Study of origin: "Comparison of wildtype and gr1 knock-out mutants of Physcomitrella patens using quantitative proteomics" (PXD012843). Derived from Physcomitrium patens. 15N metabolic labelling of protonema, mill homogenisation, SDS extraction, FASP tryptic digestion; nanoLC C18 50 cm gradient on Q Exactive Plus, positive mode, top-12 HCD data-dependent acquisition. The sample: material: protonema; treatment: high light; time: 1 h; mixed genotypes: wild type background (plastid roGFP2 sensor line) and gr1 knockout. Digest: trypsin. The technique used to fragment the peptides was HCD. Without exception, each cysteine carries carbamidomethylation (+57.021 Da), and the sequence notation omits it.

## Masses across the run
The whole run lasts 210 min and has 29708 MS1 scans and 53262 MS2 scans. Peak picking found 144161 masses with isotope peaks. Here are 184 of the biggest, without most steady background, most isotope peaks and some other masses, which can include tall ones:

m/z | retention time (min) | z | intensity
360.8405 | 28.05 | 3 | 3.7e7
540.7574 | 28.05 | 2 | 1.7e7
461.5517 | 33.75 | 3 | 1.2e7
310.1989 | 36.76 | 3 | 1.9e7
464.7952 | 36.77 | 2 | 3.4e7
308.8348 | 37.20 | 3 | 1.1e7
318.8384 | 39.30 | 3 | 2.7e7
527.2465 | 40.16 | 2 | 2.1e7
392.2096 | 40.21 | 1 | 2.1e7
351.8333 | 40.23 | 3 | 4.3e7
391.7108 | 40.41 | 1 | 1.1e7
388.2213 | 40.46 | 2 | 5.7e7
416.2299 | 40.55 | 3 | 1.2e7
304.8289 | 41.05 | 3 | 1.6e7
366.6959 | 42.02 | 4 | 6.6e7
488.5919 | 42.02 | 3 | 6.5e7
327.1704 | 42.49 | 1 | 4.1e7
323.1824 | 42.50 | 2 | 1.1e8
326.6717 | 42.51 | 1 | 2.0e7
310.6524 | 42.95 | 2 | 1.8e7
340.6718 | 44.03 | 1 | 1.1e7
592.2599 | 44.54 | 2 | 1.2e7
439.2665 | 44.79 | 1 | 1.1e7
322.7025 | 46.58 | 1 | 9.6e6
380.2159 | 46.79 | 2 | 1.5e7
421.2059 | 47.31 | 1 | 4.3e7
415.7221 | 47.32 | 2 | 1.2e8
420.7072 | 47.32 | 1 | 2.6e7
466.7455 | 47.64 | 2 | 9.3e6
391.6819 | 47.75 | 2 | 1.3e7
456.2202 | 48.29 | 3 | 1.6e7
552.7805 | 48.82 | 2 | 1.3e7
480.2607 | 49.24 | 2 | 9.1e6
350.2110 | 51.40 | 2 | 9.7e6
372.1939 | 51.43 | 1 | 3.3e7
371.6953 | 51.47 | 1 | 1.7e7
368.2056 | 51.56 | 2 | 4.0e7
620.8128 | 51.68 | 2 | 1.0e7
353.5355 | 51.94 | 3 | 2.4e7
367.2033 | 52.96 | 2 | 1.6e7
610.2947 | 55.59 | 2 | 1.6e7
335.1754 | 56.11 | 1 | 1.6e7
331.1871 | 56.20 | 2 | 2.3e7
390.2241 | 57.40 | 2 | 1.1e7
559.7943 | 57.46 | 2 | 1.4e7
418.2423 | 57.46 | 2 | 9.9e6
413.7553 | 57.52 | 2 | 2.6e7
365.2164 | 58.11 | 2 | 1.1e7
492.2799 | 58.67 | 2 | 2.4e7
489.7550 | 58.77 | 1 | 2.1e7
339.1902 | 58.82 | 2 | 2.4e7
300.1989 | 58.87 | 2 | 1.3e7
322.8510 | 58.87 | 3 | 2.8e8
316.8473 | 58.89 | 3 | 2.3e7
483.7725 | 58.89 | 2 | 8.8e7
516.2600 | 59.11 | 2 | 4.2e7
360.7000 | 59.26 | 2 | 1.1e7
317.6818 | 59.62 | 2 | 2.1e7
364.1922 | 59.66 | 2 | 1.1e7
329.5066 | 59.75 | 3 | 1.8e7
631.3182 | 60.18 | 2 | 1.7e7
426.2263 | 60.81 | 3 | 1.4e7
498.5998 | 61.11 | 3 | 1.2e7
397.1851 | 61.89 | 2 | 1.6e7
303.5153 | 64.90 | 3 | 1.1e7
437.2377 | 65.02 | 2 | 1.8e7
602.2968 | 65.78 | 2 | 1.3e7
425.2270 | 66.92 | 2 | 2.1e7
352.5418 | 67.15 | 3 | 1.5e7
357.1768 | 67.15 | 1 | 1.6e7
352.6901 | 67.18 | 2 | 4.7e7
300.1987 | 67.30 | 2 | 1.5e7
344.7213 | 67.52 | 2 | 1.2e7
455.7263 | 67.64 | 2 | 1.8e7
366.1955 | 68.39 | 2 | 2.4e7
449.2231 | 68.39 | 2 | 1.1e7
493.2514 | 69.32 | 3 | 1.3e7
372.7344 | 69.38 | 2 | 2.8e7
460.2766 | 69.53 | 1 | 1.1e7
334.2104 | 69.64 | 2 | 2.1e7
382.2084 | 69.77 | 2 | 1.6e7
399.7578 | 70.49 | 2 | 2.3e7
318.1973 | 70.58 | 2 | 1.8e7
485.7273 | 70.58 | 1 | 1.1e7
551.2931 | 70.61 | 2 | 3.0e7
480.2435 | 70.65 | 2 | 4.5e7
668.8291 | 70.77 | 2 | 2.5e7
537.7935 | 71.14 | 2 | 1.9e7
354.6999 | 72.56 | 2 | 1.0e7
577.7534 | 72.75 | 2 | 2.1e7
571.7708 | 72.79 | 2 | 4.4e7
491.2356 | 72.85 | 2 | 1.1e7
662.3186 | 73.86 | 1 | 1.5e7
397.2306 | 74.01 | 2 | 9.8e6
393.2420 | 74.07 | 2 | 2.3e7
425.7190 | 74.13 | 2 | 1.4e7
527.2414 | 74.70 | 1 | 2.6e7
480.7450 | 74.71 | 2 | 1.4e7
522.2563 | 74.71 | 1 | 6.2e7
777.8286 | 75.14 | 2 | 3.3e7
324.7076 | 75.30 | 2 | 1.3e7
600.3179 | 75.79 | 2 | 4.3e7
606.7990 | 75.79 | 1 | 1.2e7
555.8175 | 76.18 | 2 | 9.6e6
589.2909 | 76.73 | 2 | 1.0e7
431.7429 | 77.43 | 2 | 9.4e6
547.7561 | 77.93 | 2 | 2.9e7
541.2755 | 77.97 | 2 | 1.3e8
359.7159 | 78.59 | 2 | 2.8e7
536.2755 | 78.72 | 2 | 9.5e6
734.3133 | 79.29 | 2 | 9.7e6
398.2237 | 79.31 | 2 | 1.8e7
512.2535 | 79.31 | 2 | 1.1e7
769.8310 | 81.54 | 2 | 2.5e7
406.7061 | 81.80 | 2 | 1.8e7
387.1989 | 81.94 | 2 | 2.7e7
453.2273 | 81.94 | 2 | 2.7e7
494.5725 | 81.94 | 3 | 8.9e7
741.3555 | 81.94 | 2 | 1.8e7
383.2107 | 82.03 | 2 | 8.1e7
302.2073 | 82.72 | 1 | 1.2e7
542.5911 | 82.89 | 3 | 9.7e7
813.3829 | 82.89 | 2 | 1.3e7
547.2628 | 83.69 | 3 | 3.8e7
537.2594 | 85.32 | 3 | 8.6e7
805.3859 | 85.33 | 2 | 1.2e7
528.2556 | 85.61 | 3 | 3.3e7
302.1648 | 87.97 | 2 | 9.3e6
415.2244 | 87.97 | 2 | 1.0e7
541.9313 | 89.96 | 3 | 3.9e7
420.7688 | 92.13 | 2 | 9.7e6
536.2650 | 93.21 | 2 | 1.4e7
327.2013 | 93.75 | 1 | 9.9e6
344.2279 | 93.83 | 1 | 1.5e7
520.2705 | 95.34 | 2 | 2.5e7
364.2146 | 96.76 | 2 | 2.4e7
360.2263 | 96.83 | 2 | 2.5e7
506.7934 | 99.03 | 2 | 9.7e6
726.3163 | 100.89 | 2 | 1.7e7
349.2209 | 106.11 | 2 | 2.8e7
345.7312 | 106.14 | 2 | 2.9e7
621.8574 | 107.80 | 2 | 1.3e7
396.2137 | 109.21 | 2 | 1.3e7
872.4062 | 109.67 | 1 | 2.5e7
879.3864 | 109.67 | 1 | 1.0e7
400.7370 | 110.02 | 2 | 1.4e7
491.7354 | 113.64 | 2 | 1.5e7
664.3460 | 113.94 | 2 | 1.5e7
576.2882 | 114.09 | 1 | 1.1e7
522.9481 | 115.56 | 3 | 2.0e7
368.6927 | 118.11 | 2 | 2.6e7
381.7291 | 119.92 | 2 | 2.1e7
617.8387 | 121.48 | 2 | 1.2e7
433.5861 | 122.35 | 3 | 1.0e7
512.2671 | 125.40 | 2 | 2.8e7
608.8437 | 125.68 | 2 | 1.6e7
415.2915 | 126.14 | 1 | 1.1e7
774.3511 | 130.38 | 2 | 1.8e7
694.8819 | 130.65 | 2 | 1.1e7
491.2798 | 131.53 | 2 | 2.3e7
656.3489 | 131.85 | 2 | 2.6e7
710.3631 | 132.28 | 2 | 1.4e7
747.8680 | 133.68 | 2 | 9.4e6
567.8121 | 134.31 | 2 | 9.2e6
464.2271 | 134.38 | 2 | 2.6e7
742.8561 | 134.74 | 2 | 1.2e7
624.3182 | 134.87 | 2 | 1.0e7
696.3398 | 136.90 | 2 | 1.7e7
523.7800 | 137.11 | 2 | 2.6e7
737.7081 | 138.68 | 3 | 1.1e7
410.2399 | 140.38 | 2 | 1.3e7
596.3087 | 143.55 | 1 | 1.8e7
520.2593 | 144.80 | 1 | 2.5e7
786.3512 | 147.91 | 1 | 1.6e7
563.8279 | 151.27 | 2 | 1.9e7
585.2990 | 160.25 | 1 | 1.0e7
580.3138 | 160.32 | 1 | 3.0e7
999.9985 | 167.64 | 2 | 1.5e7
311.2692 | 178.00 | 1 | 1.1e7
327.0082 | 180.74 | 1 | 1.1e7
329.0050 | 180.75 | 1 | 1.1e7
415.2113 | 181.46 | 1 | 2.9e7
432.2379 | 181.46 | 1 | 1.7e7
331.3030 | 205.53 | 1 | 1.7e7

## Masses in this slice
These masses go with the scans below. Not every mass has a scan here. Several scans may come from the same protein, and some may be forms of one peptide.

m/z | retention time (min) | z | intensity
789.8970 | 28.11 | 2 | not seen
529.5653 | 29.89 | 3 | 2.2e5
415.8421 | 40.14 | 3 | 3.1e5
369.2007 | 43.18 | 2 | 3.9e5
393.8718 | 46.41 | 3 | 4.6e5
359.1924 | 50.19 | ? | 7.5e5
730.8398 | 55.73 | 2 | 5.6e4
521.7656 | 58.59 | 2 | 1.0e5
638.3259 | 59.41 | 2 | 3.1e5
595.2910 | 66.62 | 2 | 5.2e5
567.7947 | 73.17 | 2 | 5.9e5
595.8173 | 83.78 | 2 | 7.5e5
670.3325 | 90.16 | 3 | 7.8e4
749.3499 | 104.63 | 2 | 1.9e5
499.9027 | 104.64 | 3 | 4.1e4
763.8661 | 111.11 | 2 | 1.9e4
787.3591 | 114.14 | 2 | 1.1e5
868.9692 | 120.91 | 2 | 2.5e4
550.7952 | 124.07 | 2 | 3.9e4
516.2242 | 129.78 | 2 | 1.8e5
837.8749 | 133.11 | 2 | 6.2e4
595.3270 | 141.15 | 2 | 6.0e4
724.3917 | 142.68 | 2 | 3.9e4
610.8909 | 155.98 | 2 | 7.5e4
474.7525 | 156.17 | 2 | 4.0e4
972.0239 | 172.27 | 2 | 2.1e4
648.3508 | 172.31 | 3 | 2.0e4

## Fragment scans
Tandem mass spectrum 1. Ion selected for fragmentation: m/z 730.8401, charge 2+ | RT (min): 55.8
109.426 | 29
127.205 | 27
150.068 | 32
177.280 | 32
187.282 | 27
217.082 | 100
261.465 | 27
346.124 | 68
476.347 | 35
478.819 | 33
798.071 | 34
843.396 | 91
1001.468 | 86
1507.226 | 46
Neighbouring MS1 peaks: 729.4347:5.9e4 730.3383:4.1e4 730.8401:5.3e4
Assigned peaks:
- b2, 217.082
- b3, 346.124
- y7, 843.396
- y9, 1001.468
What it could be:
1. SEEIGTPEEQGQR as its M+1 isotope: highly likely, 90%
Source protein: Uncharacterized protein (LOC112285640, A0A2K1K7G3)

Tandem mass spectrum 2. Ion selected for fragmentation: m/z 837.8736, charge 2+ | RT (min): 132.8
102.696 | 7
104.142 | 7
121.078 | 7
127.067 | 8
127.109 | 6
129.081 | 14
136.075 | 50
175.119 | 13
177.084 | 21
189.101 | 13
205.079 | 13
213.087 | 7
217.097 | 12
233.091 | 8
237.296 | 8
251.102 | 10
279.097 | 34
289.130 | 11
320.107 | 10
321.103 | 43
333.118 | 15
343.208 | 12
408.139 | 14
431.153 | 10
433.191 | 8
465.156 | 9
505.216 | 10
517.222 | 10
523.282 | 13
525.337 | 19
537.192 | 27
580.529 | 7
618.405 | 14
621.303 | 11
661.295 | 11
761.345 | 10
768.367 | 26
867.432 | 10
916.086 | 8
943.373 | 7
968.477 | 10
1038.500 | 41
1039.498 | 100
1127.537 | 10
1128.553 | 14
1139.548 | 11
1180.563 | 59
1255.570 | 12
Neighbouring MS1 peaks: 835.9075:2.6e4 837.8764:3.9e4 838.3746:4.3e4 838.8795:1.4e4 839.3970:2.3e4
Assigned peaks:
- immonium Y, 136.075
- y1, 175.119
- a2, 251.102
- b2, 279.097
- y3, 343.208
- b3, 408.139
- y5, 621.303
- y6, 768.367
- y7, 867.432
- y8, 968.477
- y10, 1180.563
What it could be:
1. YDESPDTVFYDAPR: highly likely, 90%
Source protein: Methyltransferase type 11 domain-containing protein (LOC112280289, A0A2K1KUZ1)

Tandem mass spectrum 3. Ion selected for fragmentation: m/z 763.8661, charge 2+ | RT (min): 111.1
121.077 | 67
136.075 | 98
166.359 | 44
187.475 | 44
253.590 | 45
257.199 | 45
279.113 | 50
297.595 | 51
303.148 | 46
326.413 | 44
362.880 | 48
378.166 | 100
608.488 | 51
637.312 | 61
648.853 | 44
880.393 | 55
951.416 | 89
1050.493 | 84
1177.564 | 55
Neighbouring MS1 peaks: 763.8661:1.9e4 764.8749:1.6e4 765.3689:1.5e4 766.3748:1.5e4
Assigned peaks:
- immonium Y, 136.075
- b3, 378.166
- y6, 637.312
- y8, 880.393
- y9, 951.416
- y10, 1050.493
What it could be:
1. YDVVVAQDGSGNFR: highly likely, 90%
Source protein: Pectinesterase (LOC112287715, A0A2K1JX60)

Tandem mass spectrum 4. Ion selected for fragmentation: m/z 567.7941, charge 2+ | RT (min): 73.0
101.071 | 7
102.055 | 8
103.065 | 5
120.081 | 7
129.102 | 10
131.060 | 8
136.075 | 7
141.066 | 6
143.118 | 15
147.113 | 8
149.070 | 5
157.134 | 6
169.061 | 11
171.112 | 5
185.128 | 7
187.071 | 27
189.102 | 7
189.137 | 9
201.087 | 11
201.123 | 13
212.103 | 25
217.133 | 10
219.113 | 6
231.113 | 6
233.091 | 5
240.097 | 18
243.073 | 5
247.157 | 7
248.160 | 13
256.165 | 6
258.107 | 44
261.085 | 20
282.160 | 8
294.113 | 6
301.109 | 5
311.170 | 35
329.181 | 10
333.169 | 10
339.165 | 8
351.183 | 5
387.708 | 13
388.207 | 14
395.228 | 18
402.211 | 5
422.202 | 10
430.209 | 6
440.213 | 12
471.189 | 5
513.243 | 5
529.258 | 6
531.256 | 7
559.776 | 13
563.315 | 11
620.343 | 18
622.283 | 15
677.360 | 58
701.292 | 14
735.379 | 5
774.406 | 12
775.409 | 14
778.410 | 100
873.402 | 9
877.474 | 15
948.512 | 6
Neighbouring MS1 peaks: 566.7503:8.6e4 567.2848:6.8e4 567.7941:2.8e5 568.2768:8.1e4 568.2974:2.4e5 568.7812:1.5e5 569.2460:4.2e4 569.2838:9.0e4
Assigned peaks:
- a1, 102.055
- immonium F, 120.081
- y1-H2O, 129.102
- int(AV-CO), 143.118
- y1, 147.113
- b2-H2O, 169.061
- int(AV), 171.112
- b2, 187.071
- int(VT), 201.123
- int(GGP), 212.103
- int(AF), 219.113
- b3-H2O, 240.097
- y2, 248.160
- b3, 258.107
- int(GAVT), 329.181
- b4-H2O, 339.165
- y3, 395.228
- b5-H2O, 440.213
- y5, 563.315
- y6, 620.343
- y7, 677.360
- y8, 778.410
- y9, 877.474
- y10, 948.512
What it could be:
1. EGAVTGGPAFTK: almost certain, 99%
Source protein: TPM domain-containing protein (LOC112288519, A0A2K1JVC8)

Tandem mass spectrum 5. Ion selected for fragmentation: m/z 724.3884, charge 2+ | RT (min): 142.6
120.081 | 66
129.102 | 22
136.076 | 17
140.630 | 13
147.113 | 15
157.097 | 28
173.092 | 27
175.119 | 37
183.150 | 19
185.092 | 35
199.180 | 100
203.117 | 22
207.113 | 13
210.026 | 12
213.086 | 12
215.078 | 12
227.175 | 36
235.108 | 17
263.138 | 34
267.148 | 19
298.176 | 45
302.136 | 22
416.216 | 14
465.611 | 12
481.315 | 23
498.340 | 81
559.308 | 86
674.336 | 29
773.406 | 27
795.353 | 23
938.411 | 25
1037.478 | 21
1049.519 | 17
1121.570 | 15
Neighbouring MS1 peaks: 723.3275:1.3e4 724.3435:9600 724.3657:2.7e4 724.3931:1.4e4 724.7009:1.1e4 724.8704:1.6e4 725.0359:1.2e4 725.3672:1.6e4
Assigned peaks:
- immonium F, 120.081
- y1-H2O, 129.102
- y1, 147.113
- a2, 199.180
- b2, 227.175
- int(TAE), 302.136
- y5, 559.308
- y6, 674.336
- y7, 773.406
- y9, 1049.519
What it could be:
1. LLTAEFVDPSEVK: almost certain, 99%
Source protein: SAP domain-containing protein (LOC112292409, A9TNC4)

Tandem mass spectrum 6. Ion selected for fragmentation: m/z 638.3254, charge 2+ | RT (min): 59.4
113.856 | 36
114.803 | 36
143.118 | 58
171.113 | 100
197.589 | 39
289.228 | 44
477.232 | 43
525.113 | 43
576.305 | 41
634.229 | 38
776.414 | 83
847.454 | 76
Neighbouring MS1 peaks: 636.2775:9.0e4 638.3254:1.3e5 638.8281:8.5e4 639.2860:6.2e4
Assigned peaks:
- a2, 143.118
- b2, 171.113
- y4, 477.232
- y5, 576.305
- y7, 776.414
- y8, 847.454
What it could be:
1. VAEEATVVENSK: highly likely, 90%
Source protein: SAP domain-containing protein (LOC112292409, A9TNC4)

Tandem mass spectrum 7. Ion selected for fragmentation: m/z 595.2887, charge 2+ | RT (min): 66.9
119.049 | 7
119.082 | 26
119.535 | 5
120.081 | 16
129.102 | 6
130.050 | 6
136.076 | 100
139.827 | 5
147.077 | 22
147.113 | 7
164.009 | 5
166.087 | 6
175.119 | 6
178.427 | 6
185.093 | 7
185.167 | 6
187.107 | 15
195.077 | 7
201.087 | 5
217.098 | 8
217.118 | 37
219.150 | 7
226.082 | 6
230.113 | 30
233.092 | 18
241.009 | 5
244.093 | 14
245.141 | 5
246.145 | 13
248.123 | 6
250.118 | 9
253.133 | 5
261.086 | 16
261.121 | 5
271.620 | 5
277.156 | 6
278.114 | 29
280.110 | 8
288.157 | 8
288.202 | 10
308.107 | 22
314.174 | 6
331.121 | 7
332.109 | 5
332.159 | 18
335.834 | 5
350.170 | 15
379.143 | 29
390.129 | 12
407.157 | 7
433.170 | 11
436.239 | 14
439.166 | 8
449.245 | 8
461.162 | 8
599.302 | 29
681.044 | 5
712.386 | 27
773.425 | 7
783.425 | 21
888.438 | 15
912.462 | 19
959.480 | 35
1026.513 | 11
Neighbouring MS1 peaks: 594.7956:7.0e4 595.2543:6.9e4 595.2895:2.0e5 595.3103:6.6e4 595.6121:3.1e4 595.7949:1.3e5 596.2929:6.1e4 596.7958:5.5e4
Assigned peaks:
- y1-H2O, 129.102
- immonium Y, 136.076
- y1, 147.113
- a2, 250.118
- b2-NH3, 261.086
- b2, 278.114
- b3-NH3, 390.129
- b3, 407.157
- y4, 436.239
- b4-NH3, 461.162
- y5, 599.302
- y6, 712.386
- y7, 783.425
- y8, 912.462
- y9, 1026.513
What it could be:
1. YNEAIYSTTK: almost certain, 99%
Source protein: TPM domain-containing protein (LOC112288519, A0A2K1JVC8)

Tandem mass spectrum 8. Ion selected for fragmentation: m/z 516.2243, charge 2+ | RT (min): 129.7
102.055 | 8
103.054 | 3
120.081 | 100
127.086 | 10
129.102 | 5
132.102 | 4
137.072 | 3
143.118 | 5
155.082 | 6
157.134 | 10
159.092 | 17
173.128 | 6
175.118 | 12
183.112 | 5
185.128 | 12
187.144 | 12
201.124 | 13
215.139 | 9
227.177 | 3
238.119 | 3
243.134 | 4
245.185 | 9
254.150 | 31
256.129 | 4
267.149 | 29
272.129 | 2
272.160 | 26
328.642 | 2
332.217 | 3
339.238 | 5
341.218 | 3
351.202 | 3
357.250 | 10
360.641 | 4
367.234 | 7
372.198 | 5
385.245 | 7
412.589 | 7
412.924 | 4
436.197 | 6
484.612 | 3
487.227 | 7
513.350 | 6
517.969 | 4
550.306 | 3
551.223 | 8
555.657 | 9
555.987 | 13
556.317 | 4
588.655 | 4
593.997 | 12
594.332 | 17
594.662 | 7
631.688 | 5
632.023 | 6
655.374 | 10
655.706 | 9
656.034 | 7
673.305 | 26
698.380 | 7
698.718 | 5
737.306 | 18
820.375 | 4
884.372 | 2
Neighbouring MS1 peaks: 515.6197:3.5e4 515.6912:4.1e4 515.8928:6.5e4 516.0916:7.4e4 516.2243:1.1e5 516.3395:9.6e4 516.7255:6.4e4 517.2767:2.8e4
Assigned peaks:
- immonium F, 120.081
- immonium W, 159.092
- y1, 175.118
- a2, 267.149
- y5-NH3 2+, 360.641
- y3-CH4SO, 372.198
- y3, 436.197
- y4-CH4SO, 487.227
- y4, 551.223
- y5-CH4SO, 673.305
- y5, 737.306
- y6-CH4SO, 820.375
- y6, 884.372
What it could be:
1. FFWDNM(+15.99)R: almost certain, 99%
Source protein: Uncharacterized protein (LOC112293625, A9SIC8)

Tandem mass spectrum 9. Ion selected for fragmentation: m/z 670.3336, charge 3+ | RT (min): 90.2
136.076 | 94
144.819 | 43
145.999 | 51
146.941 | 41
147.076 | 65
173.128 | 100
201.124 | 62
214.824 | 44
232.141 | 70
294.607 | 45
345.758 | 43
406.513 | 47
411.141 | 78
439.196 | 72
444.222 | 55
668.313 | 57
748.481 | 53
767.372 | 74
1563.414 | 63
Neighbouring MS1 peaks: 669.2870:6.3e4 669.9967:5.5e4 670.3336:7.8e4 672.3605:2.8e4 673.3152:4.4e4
Assigned peaks:
- a2, 173.128
- b2, 201.124
- y2, 232.141
- y4, 444.222
- y6, 668.313
What it could be:
1. VTEEVNGNGELVVHSPDGR as its M+1 isotope: highly likely, 85%
Source protein: Uncharacterized protein (LOC112293625, A9SIC8)

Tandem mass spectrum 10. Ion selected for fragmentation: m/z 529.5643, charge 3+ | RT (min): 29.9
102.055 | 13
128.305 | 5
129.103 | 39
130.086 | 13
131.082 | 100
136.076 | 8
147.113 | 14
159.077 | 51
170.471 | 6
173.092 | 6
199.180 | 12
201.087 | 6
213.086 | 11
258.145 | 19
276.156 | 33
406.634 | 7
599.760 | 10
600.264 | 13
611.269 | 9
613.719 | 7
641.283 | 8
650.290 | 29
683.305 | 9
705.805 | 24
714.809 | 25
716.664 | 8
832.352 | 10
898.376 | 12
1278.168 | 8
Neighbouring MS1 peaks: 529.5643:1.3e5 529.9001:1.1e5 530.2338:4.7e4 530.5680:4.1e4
Assigned peaks:
- immonium E, 102.055
- y1-H2O, 129.103
- y1-NH3, 130.086
- a2, 131.082
- immonium Y, 136.076
- y1, 147.113
- b2, 159.077
- int(AE-CO), 173.092
- int(AE), 201.087
- y2-H2O, 258.145
- y2, 276.156
- y11 2+, 599.760
- y11 2+ iso1, 600.264
- y5, 611.269
- y12-H2O 2+, 641.283
- y12 2+, 650.290
- y13-H2O 2+, 705.805
- y13 2+, 714.809
- y8, 898.376
What it could be:
1. SAETGDKTDAGYDEK: almost certain, 99%
Source protein: Uncharacterized protein (LOC112293625, A9SIC8)

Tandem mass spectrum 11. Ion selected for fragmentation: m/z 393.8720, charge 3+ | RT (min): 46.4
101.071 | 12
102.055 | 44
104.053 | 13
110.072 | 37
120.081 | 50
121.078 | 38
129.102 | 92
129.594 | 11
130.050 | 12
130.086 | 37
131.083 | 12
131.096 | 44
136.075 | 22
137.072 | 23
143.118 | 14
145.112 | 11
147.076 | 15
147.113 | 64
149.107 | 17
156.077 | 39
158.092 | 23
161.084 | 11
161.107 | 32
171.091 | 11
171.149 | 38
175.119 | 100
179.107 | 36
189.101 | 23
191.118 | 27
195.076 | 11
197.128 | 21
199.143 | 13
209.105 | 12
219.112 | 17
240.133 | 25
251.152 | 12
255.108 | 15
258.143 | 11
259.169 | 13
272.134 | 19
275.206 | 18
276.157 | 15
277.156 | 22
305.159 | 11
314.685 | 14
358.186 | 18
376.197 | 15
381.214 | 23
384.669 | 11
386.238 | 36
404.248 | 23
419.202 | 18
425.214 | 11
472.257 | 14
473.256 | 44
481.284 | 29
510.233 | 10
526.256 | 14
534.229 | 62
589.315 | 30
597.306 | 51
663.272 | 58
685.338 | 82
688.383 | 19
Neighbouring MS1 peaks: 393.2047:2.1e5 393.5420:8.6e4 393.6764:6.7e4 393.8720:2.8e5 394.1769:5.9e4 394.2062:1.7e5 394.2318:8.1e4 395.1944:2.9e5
Assigned peaks:
- immonium E, 102.055
- immonium F, 120.081
- y1-H2O, 129.102
- y2-NH3 2+, 129.594
- y1-NH3, 130.086
- y1, 147.113
- b2-NH3, 255.108
- y4 2+, 259.169
- b2, 272.134
- y2, 275.206
- y5-H2O 2+, 314.685
- y3-H2O, 386.238
- y3, 404.248
- b3, 419.202
- b4, 534.229
- b5, 663.272
What it could be:
1. DRFDEIEKK: almost certain, 99%
Source protein: Tr-type G domain-containing protein (LOC112278346, A0A2K1IAA5)

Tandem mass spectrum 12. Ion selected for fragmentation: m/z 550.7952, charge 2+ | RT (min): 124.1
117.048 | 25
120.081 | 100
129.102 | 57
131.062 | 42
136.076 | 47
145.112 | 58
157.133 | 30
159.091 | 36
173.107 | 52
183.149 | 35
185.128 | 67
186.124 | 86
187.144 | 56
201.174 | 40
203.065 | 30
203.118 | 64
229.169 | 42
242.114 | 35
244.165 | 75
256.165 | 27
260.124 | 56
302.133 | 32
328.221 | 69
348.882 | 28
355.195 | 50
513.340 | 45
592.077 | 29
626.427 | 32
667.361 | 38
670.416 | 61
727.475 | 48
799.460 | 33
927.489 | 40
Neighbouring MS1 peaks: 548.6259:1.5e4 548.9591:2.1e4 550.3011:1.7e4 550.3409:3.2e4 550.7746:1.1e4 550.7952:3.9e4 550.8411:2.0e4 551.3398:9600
Assigned peaks:
- y1-H2O, 129.102
- b2, 203.065
- y2, 244.165
- b3, 302.133
- y3-H2O, 355.195
- y6, 670.416
- y7, 799.460
What it could be:
1. SDVEALLEPK: more likely than not, 80%
Source protein: protein disulfide-isomerase (LOC112285796, A0A2K1K838), if the peptide is right

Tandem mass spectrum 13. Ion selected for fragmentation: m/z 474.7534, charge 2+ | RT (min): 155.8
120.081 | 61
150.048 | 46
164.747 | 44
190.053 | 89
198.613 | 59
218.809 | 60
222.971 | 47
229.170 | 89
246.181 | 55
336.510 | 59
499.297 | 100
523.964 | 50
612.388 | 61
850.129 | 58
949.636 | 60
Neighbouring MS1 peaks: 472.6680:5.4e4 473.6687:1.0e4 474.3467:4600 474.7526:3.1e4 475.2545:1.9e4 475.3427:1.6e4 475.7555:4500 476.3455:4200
Assigned peaks:
- immonium F, 120.081
- b1, 190.053
- y5, 499.297
- y6, 612.388
What it could be:
1. (+42.01)-M(+15.99)FLGGIPR: highly likely, 90%
Source protein: Uncharacterized protein (PHYPA_008043, A0A2K1KKS3)

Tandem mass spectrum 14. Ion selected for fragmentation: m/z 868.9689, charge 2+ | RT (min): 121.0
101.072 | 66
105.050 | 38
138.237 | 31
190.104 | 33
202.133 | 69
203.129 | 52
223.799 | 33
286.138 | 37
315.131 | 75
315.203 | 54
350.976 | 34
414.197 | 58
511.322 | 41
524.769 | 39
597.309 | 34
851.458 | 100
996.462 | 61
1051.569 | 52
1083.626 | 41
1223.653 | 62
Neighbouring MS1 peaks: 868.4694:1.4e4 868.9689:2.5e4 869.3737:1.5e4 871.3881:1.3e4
Assigned peaks:
- immonium Q, 101.072
- b3, 315.131
- y3, 315.203
- b4, 414.197
- y5, 511.322
- y8, 851.458
- y10, 1051.569
- y12, 1223.653
What it could be:
1. ADQVVTASIPDQPVPAK as its M+1 isotope: highly likely, 90%
Source protein: SAP domain-containing protein (LOC112292409, A9TNC4)

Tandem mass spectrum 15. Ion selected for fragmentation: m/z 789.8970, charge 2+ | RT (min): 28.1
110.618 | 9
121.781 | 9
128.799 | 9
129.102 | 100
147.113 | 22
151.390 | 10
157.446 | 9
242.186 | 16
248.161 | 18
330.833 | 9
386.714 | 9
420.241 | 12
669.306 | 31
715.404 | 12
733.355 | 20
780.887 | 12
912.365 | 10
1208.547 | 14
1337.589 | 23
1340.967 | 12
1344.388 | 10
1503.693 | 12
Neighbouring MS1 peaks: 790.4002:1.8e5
Assigned peaks:
- y1-H2O, 129.102
- y1, 147.113
- b2, 242.186
- y2, 248.161
- y4, 420.241
- y12 2+, 669.306
- b6, 715.404
- y13 2+, 733.355
- p-H2O 2+, 780.887
- y11, 1208.547
- y12, 1337.589
What it could be:
1. LKEDTKEDAETATK: almost certain, 99%
Source protein: Uncharacterized protein (LOC112293625, A9SIC8)

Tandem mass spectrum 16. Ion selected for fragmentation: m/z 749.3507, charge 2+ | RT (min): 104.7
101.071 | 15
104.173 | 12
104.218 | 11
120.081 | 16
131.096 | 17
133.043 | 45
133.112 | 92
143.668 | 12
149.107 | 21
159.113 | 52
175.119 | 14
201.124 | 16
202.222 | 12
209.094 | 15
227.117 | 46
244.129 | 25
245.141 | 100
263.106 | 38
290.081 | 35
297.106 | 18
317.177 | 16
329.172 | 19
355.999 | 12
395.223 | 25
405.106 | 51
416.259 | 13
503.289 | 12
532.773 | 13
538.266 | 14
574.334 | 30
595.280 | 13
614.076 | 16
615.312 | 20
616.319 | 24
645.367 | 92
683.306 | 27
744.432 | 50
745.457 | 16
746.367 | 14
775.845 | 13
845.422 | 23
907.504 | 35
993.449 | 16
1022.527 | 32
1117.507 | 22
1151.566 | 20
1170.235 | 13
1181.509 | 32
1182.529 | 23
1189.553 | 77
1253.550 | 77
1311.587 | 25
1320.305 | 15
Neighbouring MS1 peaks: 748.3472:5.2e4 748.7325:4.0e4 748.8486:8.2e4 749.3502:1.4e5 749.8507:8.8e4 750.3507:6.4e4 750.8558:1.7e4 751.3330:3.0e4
Assigned peaks:
- immonium C(cam), 133.043
- a2, 159.113
- y1, 175.119
- int(CED), 405.106
- y4, 416.259
- y5, 503.289
- y6, 574.334
- y7, 645.367
- y8, 744.432
- y9, 907.504
- y10, 1022.527
- y11, 1151.566
- y12, 1311.587
What it could be:
1. SVCEDYVAASAVAR: almost certain, 99%
Source protein: Uncharacterized protein (LOC112293625, A9SIC8)

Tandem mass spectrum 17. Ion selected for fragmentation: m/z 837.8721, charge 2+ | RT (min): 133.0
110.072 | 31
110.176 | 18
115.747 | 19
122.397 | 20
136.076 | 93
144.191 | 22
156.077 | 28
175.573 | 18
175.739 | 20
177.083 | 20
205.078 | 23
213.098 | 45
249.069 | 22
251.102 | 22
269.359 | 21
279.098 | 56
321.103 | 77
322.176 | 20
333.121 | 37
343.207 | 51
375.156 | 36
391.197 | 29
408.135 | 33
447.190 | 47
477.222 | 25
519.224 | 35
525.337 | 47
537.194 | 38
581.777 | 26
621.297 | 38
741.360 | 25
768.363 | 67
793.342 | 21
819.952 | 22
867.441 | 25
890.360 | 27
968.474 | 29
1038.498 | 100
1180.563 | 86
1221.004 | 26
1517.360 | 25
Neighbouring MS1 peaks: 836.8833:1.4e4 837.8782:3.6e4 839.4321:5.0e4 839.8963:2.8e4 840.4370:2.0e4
Same precursor as scan 2 and at about the same time. Shared peaks include that scan's b2, b3, y3, y5, y6, y7, y8 and y10.
Assigned peaks:
- immonium Y, 136.076
- a2, 251.102
- b2, 279.098
- y3, 343.207
- b3, 408.135
- y10-H2O 2+, 581.777
- y5, 621.297
- y6, 768.363
- y7, 867.441
- y8, 968.474
- y10, 1180.563
What it could be:
1. YDESPDTVFYDAPR: almost certain, 99%
Source protein: Methyltransferase type 11 domain-containing protein (LOC112280289, A0A2K1KUZ1)

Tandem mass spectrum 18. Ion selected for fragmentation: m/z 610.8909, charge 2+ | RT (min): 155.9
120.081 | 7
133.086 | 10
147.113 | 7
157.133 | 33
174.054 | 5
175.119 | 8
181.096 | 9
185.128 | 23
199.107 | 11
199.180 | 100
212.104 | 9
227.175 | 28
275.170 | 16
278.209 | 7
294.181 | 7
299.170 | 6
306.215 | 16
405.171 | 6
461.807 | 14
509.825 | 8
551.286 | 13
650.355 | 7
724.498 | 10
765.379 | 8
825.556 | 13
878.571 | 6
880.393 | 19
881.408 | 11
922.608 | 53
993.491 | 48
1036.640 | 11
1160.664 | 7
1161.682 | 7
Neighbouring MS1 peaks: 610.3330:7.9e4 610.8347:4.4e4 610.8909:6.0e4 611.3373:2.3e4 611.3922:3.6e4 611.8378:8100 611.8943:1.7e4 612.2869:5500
Assigned peaks:
- a2, 157.133
- y1, 175.119
- b2, 185.128
- b3, 299.170
- y5 2+, 306.215
- y8 2+, 461.807
- y9-H2O 2+, 509.825
- y6, 724.498
- y7, 825.556
- y8, 922.608
- y9, 1036.640
What it could be:
1. ALNPTLPILIR: almost certain, 99%
Source protein: Ribosomal protein/NADH dehydrogenase domain-containing protein (LOC112272942, A0A2K1IUJ9)

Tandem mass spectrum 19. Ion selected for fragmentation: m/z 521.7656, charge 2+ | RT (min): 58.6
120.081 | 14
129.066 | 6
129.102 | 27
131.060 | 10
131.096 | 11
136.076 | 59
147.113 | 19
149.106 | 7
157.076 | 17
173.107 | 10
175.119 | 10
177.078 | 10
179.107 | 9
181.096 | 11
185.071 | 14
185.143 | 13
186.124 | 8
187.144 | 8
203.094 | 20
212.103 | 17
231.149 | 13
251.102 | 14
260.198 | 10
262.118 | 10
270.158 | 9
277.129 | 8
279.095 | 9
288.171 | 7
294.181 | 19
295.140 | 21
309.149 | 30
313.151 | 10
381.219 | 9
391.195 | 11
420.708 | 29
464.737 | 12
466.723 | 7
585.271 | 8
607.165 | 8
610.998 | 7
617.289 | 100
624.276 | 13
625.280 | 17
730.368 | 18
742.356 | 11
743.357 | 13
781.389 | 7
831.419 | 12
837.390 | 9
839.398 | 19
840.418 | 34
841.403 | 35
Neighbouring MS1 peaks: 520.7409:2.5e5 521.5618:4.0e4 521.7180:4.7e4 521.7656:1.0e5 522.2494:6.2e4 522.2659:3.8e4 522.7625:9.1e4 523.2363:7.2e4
Assigned peaks:
- y1, 175.119
- b2, 212.103
- b3-H2O, 295.140
- y5 2+, 309.149
- b3, 313.151
- y3, 391.195
- y8 2+, 464.737
- y5, 617.289
- y6, 730.368
- y7, 831.419
What it could be:
1. NPTLPEESR: highly likely, 90%
Source protein: Thylakoid lumenal 17.4 kDa protein, chloroplastic (LOC112276067, A0A2K1IKE1)

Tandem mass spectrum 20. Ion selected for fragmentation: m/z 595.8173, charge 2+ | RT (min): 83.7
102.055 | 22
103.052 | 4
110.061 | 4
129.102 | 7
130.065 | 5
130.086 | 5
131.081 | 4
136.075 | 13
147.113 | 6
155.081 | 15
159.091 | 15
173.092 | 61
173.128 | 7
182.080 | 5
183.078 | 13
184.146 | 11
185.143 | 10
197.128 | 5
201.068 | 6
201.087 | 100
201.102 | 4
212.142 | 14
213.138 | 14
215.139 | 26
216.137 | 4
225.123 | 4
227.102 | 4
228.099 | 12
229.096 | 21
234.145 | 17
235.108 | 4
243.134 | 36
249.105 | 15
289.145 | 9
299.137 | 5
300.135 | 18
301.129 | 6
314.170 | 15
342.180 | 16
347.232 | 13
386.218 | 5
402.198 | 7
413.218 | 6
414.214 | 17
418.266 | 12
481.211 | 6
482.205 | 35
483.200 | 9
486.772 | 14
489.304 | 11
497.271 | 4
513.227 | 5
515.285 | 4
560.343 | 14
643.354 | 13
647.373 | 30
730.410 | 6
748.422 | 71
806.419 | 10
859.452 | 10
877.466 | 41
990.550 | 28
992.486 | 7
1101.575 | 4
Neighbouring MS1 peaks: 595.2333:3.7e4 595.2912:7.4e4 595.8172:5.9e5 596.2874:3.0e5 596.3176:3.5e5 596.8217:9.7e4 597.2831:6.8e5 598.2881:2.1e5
Assigned peaks:
- immonium E, 102.055
- y1-H2O, 129.102
- y1-NH3, 130.086
- y1, 147.113
- a2, 173.092
- b2-H2O, 183.078
- b2, 201.087
- int(EL-CO), 215.139
- y2-H2O, 216.137
- int(EL-H2O), 225.123
- y2, 234.145
- int(EL), 243.134
- b3, 314.170
- y3, 347.232
- y4, 418.266
- y10-H2O 2+, 486.772
- y5, 489.304
- y6, 560.343
- y7, 647.373
- y8-H2O, 730.410
- y8, 748.422
- y9-H2O, 859.452
- y9, 877.466
- y10, 990.550
- y11-H2O, 1101.575
What it could be:
1. AELETSAAALSK: almost certain, 99%
Source protein: Uncharacterized protein (LOC112293625, A9SIC8)

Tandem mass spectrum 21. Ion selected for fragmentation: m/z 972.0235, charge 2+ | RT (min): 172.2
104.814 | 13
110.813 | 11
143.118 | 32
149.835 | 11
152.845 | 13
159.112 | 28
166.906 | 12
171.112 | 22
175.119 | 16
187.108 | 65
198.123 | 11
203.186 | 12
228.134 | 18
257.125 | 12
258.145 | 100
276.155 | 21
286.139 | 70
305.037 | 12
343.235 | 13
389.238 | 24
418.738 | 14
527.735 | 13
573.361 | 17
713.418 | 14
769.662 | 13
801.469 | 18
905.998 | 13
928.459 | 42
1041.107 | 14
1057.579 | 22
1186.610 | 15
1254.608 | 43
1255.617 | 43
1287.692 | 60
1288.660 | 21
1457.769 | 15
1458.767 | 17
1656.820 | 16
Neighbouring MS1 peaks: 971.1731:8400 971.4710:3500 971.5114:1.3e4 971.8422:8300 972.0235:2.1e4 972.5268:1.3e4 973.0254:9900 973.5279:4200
Assigned peaks:
- int(VA-CO), 143.118
- a2, 159.112
- int(VA), 171.112
- b2, 187.108
- int(QQ), 257.125
- b3, 258.145
- y2, 276.155
- int(LDG), 286.139
- y3, 389.238
- y5, 573.361
- y7, 801.469
- y9, 1057.579
- y10, 1186.610
- y11, 1287.692
- y13, 1457.769
- y13 iso1, 1458.767
What it could be:
1. SVALDGLTEQQIDALLEK: almost certain, 99%
Source protein: Ribosomal protein/NADH dehydrogenase domain-containing protein (LOC112272942, A0A2K1IUJ9)

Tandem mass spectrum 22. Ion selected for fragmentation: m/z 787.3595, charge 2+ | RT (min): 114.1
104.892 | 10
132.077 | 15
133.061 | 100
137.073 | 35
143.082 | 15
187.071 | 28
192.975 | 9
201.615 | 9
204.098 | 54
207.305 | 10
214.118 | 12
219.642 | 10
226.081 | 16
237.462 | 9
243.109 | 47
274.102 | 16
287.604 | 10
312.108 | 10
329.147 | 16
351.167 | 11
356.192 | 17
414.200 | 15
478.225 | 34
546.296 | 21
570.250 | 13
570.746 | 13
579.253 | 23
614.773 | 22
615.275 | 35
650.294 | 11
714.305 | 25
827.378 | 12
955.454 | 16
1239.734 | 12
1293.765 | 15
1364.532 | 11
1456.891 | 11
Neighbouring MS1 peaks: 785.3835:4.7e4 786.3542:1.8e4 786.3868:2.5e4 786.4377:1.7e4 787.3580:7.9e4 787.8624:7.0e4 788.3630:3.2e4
Assigned peaks:
- y1, 133.061
- int(AA), 143.082
- y2-NH3, 187.071
- y2, 204.098
- int(AAA), 214.118
- b2-NH3, 226.081
- b2, 243.109
- int(SDA), 274.102
- y4-NH3, 329.147
- b3, 356.192
- b6, 714.305
- b8, 955.454
What it could be:
1. NQLNDELQSDAAAAN: almost certain, 99%
Source protein: Uncharacterized protein (LOC112293625, A9SIC8)

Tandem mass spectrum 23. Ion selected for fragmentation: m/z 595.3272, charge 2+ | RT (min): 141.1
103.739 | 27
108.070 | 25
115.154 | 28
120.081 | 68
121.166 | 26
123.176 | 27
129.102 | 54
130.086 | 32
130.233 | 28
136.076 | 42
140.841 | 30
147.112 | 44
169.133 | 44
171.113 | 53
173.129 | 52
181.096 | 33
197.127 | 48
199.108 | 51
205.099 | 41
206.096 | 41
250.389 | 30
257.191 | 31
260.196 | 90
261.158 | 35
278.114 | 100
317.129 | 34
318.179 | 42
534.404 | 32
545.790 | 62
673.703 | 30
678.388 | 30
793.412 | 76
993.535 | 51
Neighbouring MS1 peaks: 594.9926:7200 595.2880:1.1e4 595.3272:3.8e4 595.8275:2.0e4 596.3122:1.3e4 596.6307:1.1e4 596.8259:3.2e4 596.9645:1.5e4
Assigned peaks:
- immonium F, 120.081
- y1-H2O, 129.102
- y1-NH3, 130.086
- y1, 147.112
- a2, 169.133
- b2, 197.127
- y2, 260.196
- y10 2+, 545.790
- y6, 678.388
- y7, 793.412
- y9, 993.535
What it could be:
1. VPTVDGFVDLK: almost certain, 99%
Source protein: Uncharacterized protein (LOC112284123, A0A2K1KEU9)

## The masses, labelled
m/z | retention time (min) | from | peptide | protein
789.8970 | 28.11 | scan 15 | LKEDTKEDAETATK | Uncharacterized protein (A9SIC8)
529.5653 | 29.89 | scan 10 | SAETGDKTDAGYDEK | Uncharacterized protein (A9SIC8)
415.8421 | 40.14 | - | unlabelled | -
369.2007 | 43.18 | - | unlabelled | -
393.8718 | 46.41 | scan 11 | DRFDEIEKK | Tr-type G domain-containing protein (A0A2K1IAA5)
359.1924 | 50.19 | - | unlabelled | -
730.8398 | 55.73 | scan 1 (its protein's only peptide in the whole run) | SEEIGTPEEQGQR as its M+1 isotope | Uncharacterized protein (A0A2K1K7G3) (rests on one peptide)
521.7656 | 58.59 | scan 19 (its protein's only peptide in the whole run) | NPTLPEESR | Thylakoid lumenal 17.4 kDa protein, chloroplastic (A0A2K1IKE1) (rests on one peptide)
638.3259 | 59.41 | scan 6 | VAEEATVVENSK | SAP domain-containing protein (A9TNC4)
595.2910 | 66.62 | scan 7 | YNEAIYSTTK | TPM domain-containing protein (A0A2K1JVC8)
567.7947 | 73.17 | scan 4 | EGAVTGGPAFTK | TPM domain-containing protein (A0A2K1JVC8)
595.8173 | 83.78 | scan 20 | AELETSAAALSK | Uncharacterized protein (A9SIC8)
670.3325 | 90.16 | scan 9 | VTEEVNGNGELVVHSPDGR as its M+1 isotope | Uncharacterized protein (A9SIC8)
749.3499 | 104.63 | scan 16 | SVCEDYVAASAVAR | Uncharacterized protein (A9SIC8)
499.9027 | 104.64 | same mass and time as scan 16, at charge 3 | SVCEDYVAASAVAR | Uncharacterized protein (A9SIC8)
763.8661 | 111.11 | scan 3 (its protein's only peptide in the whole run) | YDVVVAQDGSGNFR | Pectinesterase (A0A2K1JX60) (rests on one peptide)
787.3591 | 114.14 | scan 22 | NQLNDELQSDAAAAN | Uncharacterized protein (A9SIC8)
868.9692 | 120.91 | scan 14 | ADQVVTASIPDQPVPAK as its M+1 isotope | SAP domain-containing protein (A9TNC4)
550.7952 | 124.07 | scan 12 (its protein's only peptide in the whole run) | SDVEALLEPK (uncertain) | protein disulfide-isomerase (A0A2K1K838), if the peptide is right (rests on one peptide)
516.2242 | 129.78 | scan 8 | FFWDNM(+15.99)R | Uncharacterized protein (A9SIC8)
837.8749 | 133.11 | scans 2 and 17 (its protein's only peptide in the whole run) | YDESPDTVFYDAPR | Methyltransferase type 11 domain-containing protein (A0A2K1KUZ1) (rests on one peptide)
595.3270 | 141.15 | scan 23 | VPTVDGFVDLK | Uncharacterized protein (A0A2K1KEU9)
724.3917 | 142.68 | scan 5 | LLTAEFVDPSEVK | SAP domain-containing protein (A9TNC4)
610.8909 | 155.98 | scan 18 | ALNPTLPILIR | Ribosomal protein/NADH dehydrogenase domain-containing protein (A0A2K1IUJ9)
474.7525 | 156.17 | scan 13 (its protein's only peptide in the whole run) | (+42.01)-M(+15.99)FLGGIPR | Uncharacterized protein (A0A2K1KKS3) (rests on one peptide)
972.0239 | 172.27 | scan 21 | SVALDGLTEQQIDALLEK | Ribosomal protein/NADH dehydrogenase domain-containing protein (A0A2K1IUJ9)
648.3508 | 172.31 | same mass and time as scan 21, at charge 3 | SVALDGLTEQQIDALLEK | Ribosomal protein/NADH dehydrogenase domain-containing protein (A0A2K1IUJ9)

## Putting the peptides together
- Scans 4 and 7: 2 peptides of TPM domain-containing protein (LOC112288519, A0A2K1JVC8). These scans cover residues 191-202 and 226-235 of its 300 residues.
- Scans 5, 6 and 14: 3 peptides of SAP domain-containing protein (LOC112292409, A9TNC4). These scans cover residues 174-190, 380-391 and 574-586 of its 697 residues.
- Scans 8, 9, 10, 15, 16, 20 and 22: 7 peptides of Uncharacterized protein (LOC112293625, A9SIC8). These scans cover residues 8-26, 162-175, 332-346, 352-363, 485-491, 545-558 and 583-597 of its 625 residues.
- Scans 18 and 21: 2 peptides of Ribosomal protein/NADH dehydrogenase domain-containing protein (LOC112272942, A0A2K1IUJ9). These scans cover residues 41-51 and 71-88 of its 96 residues.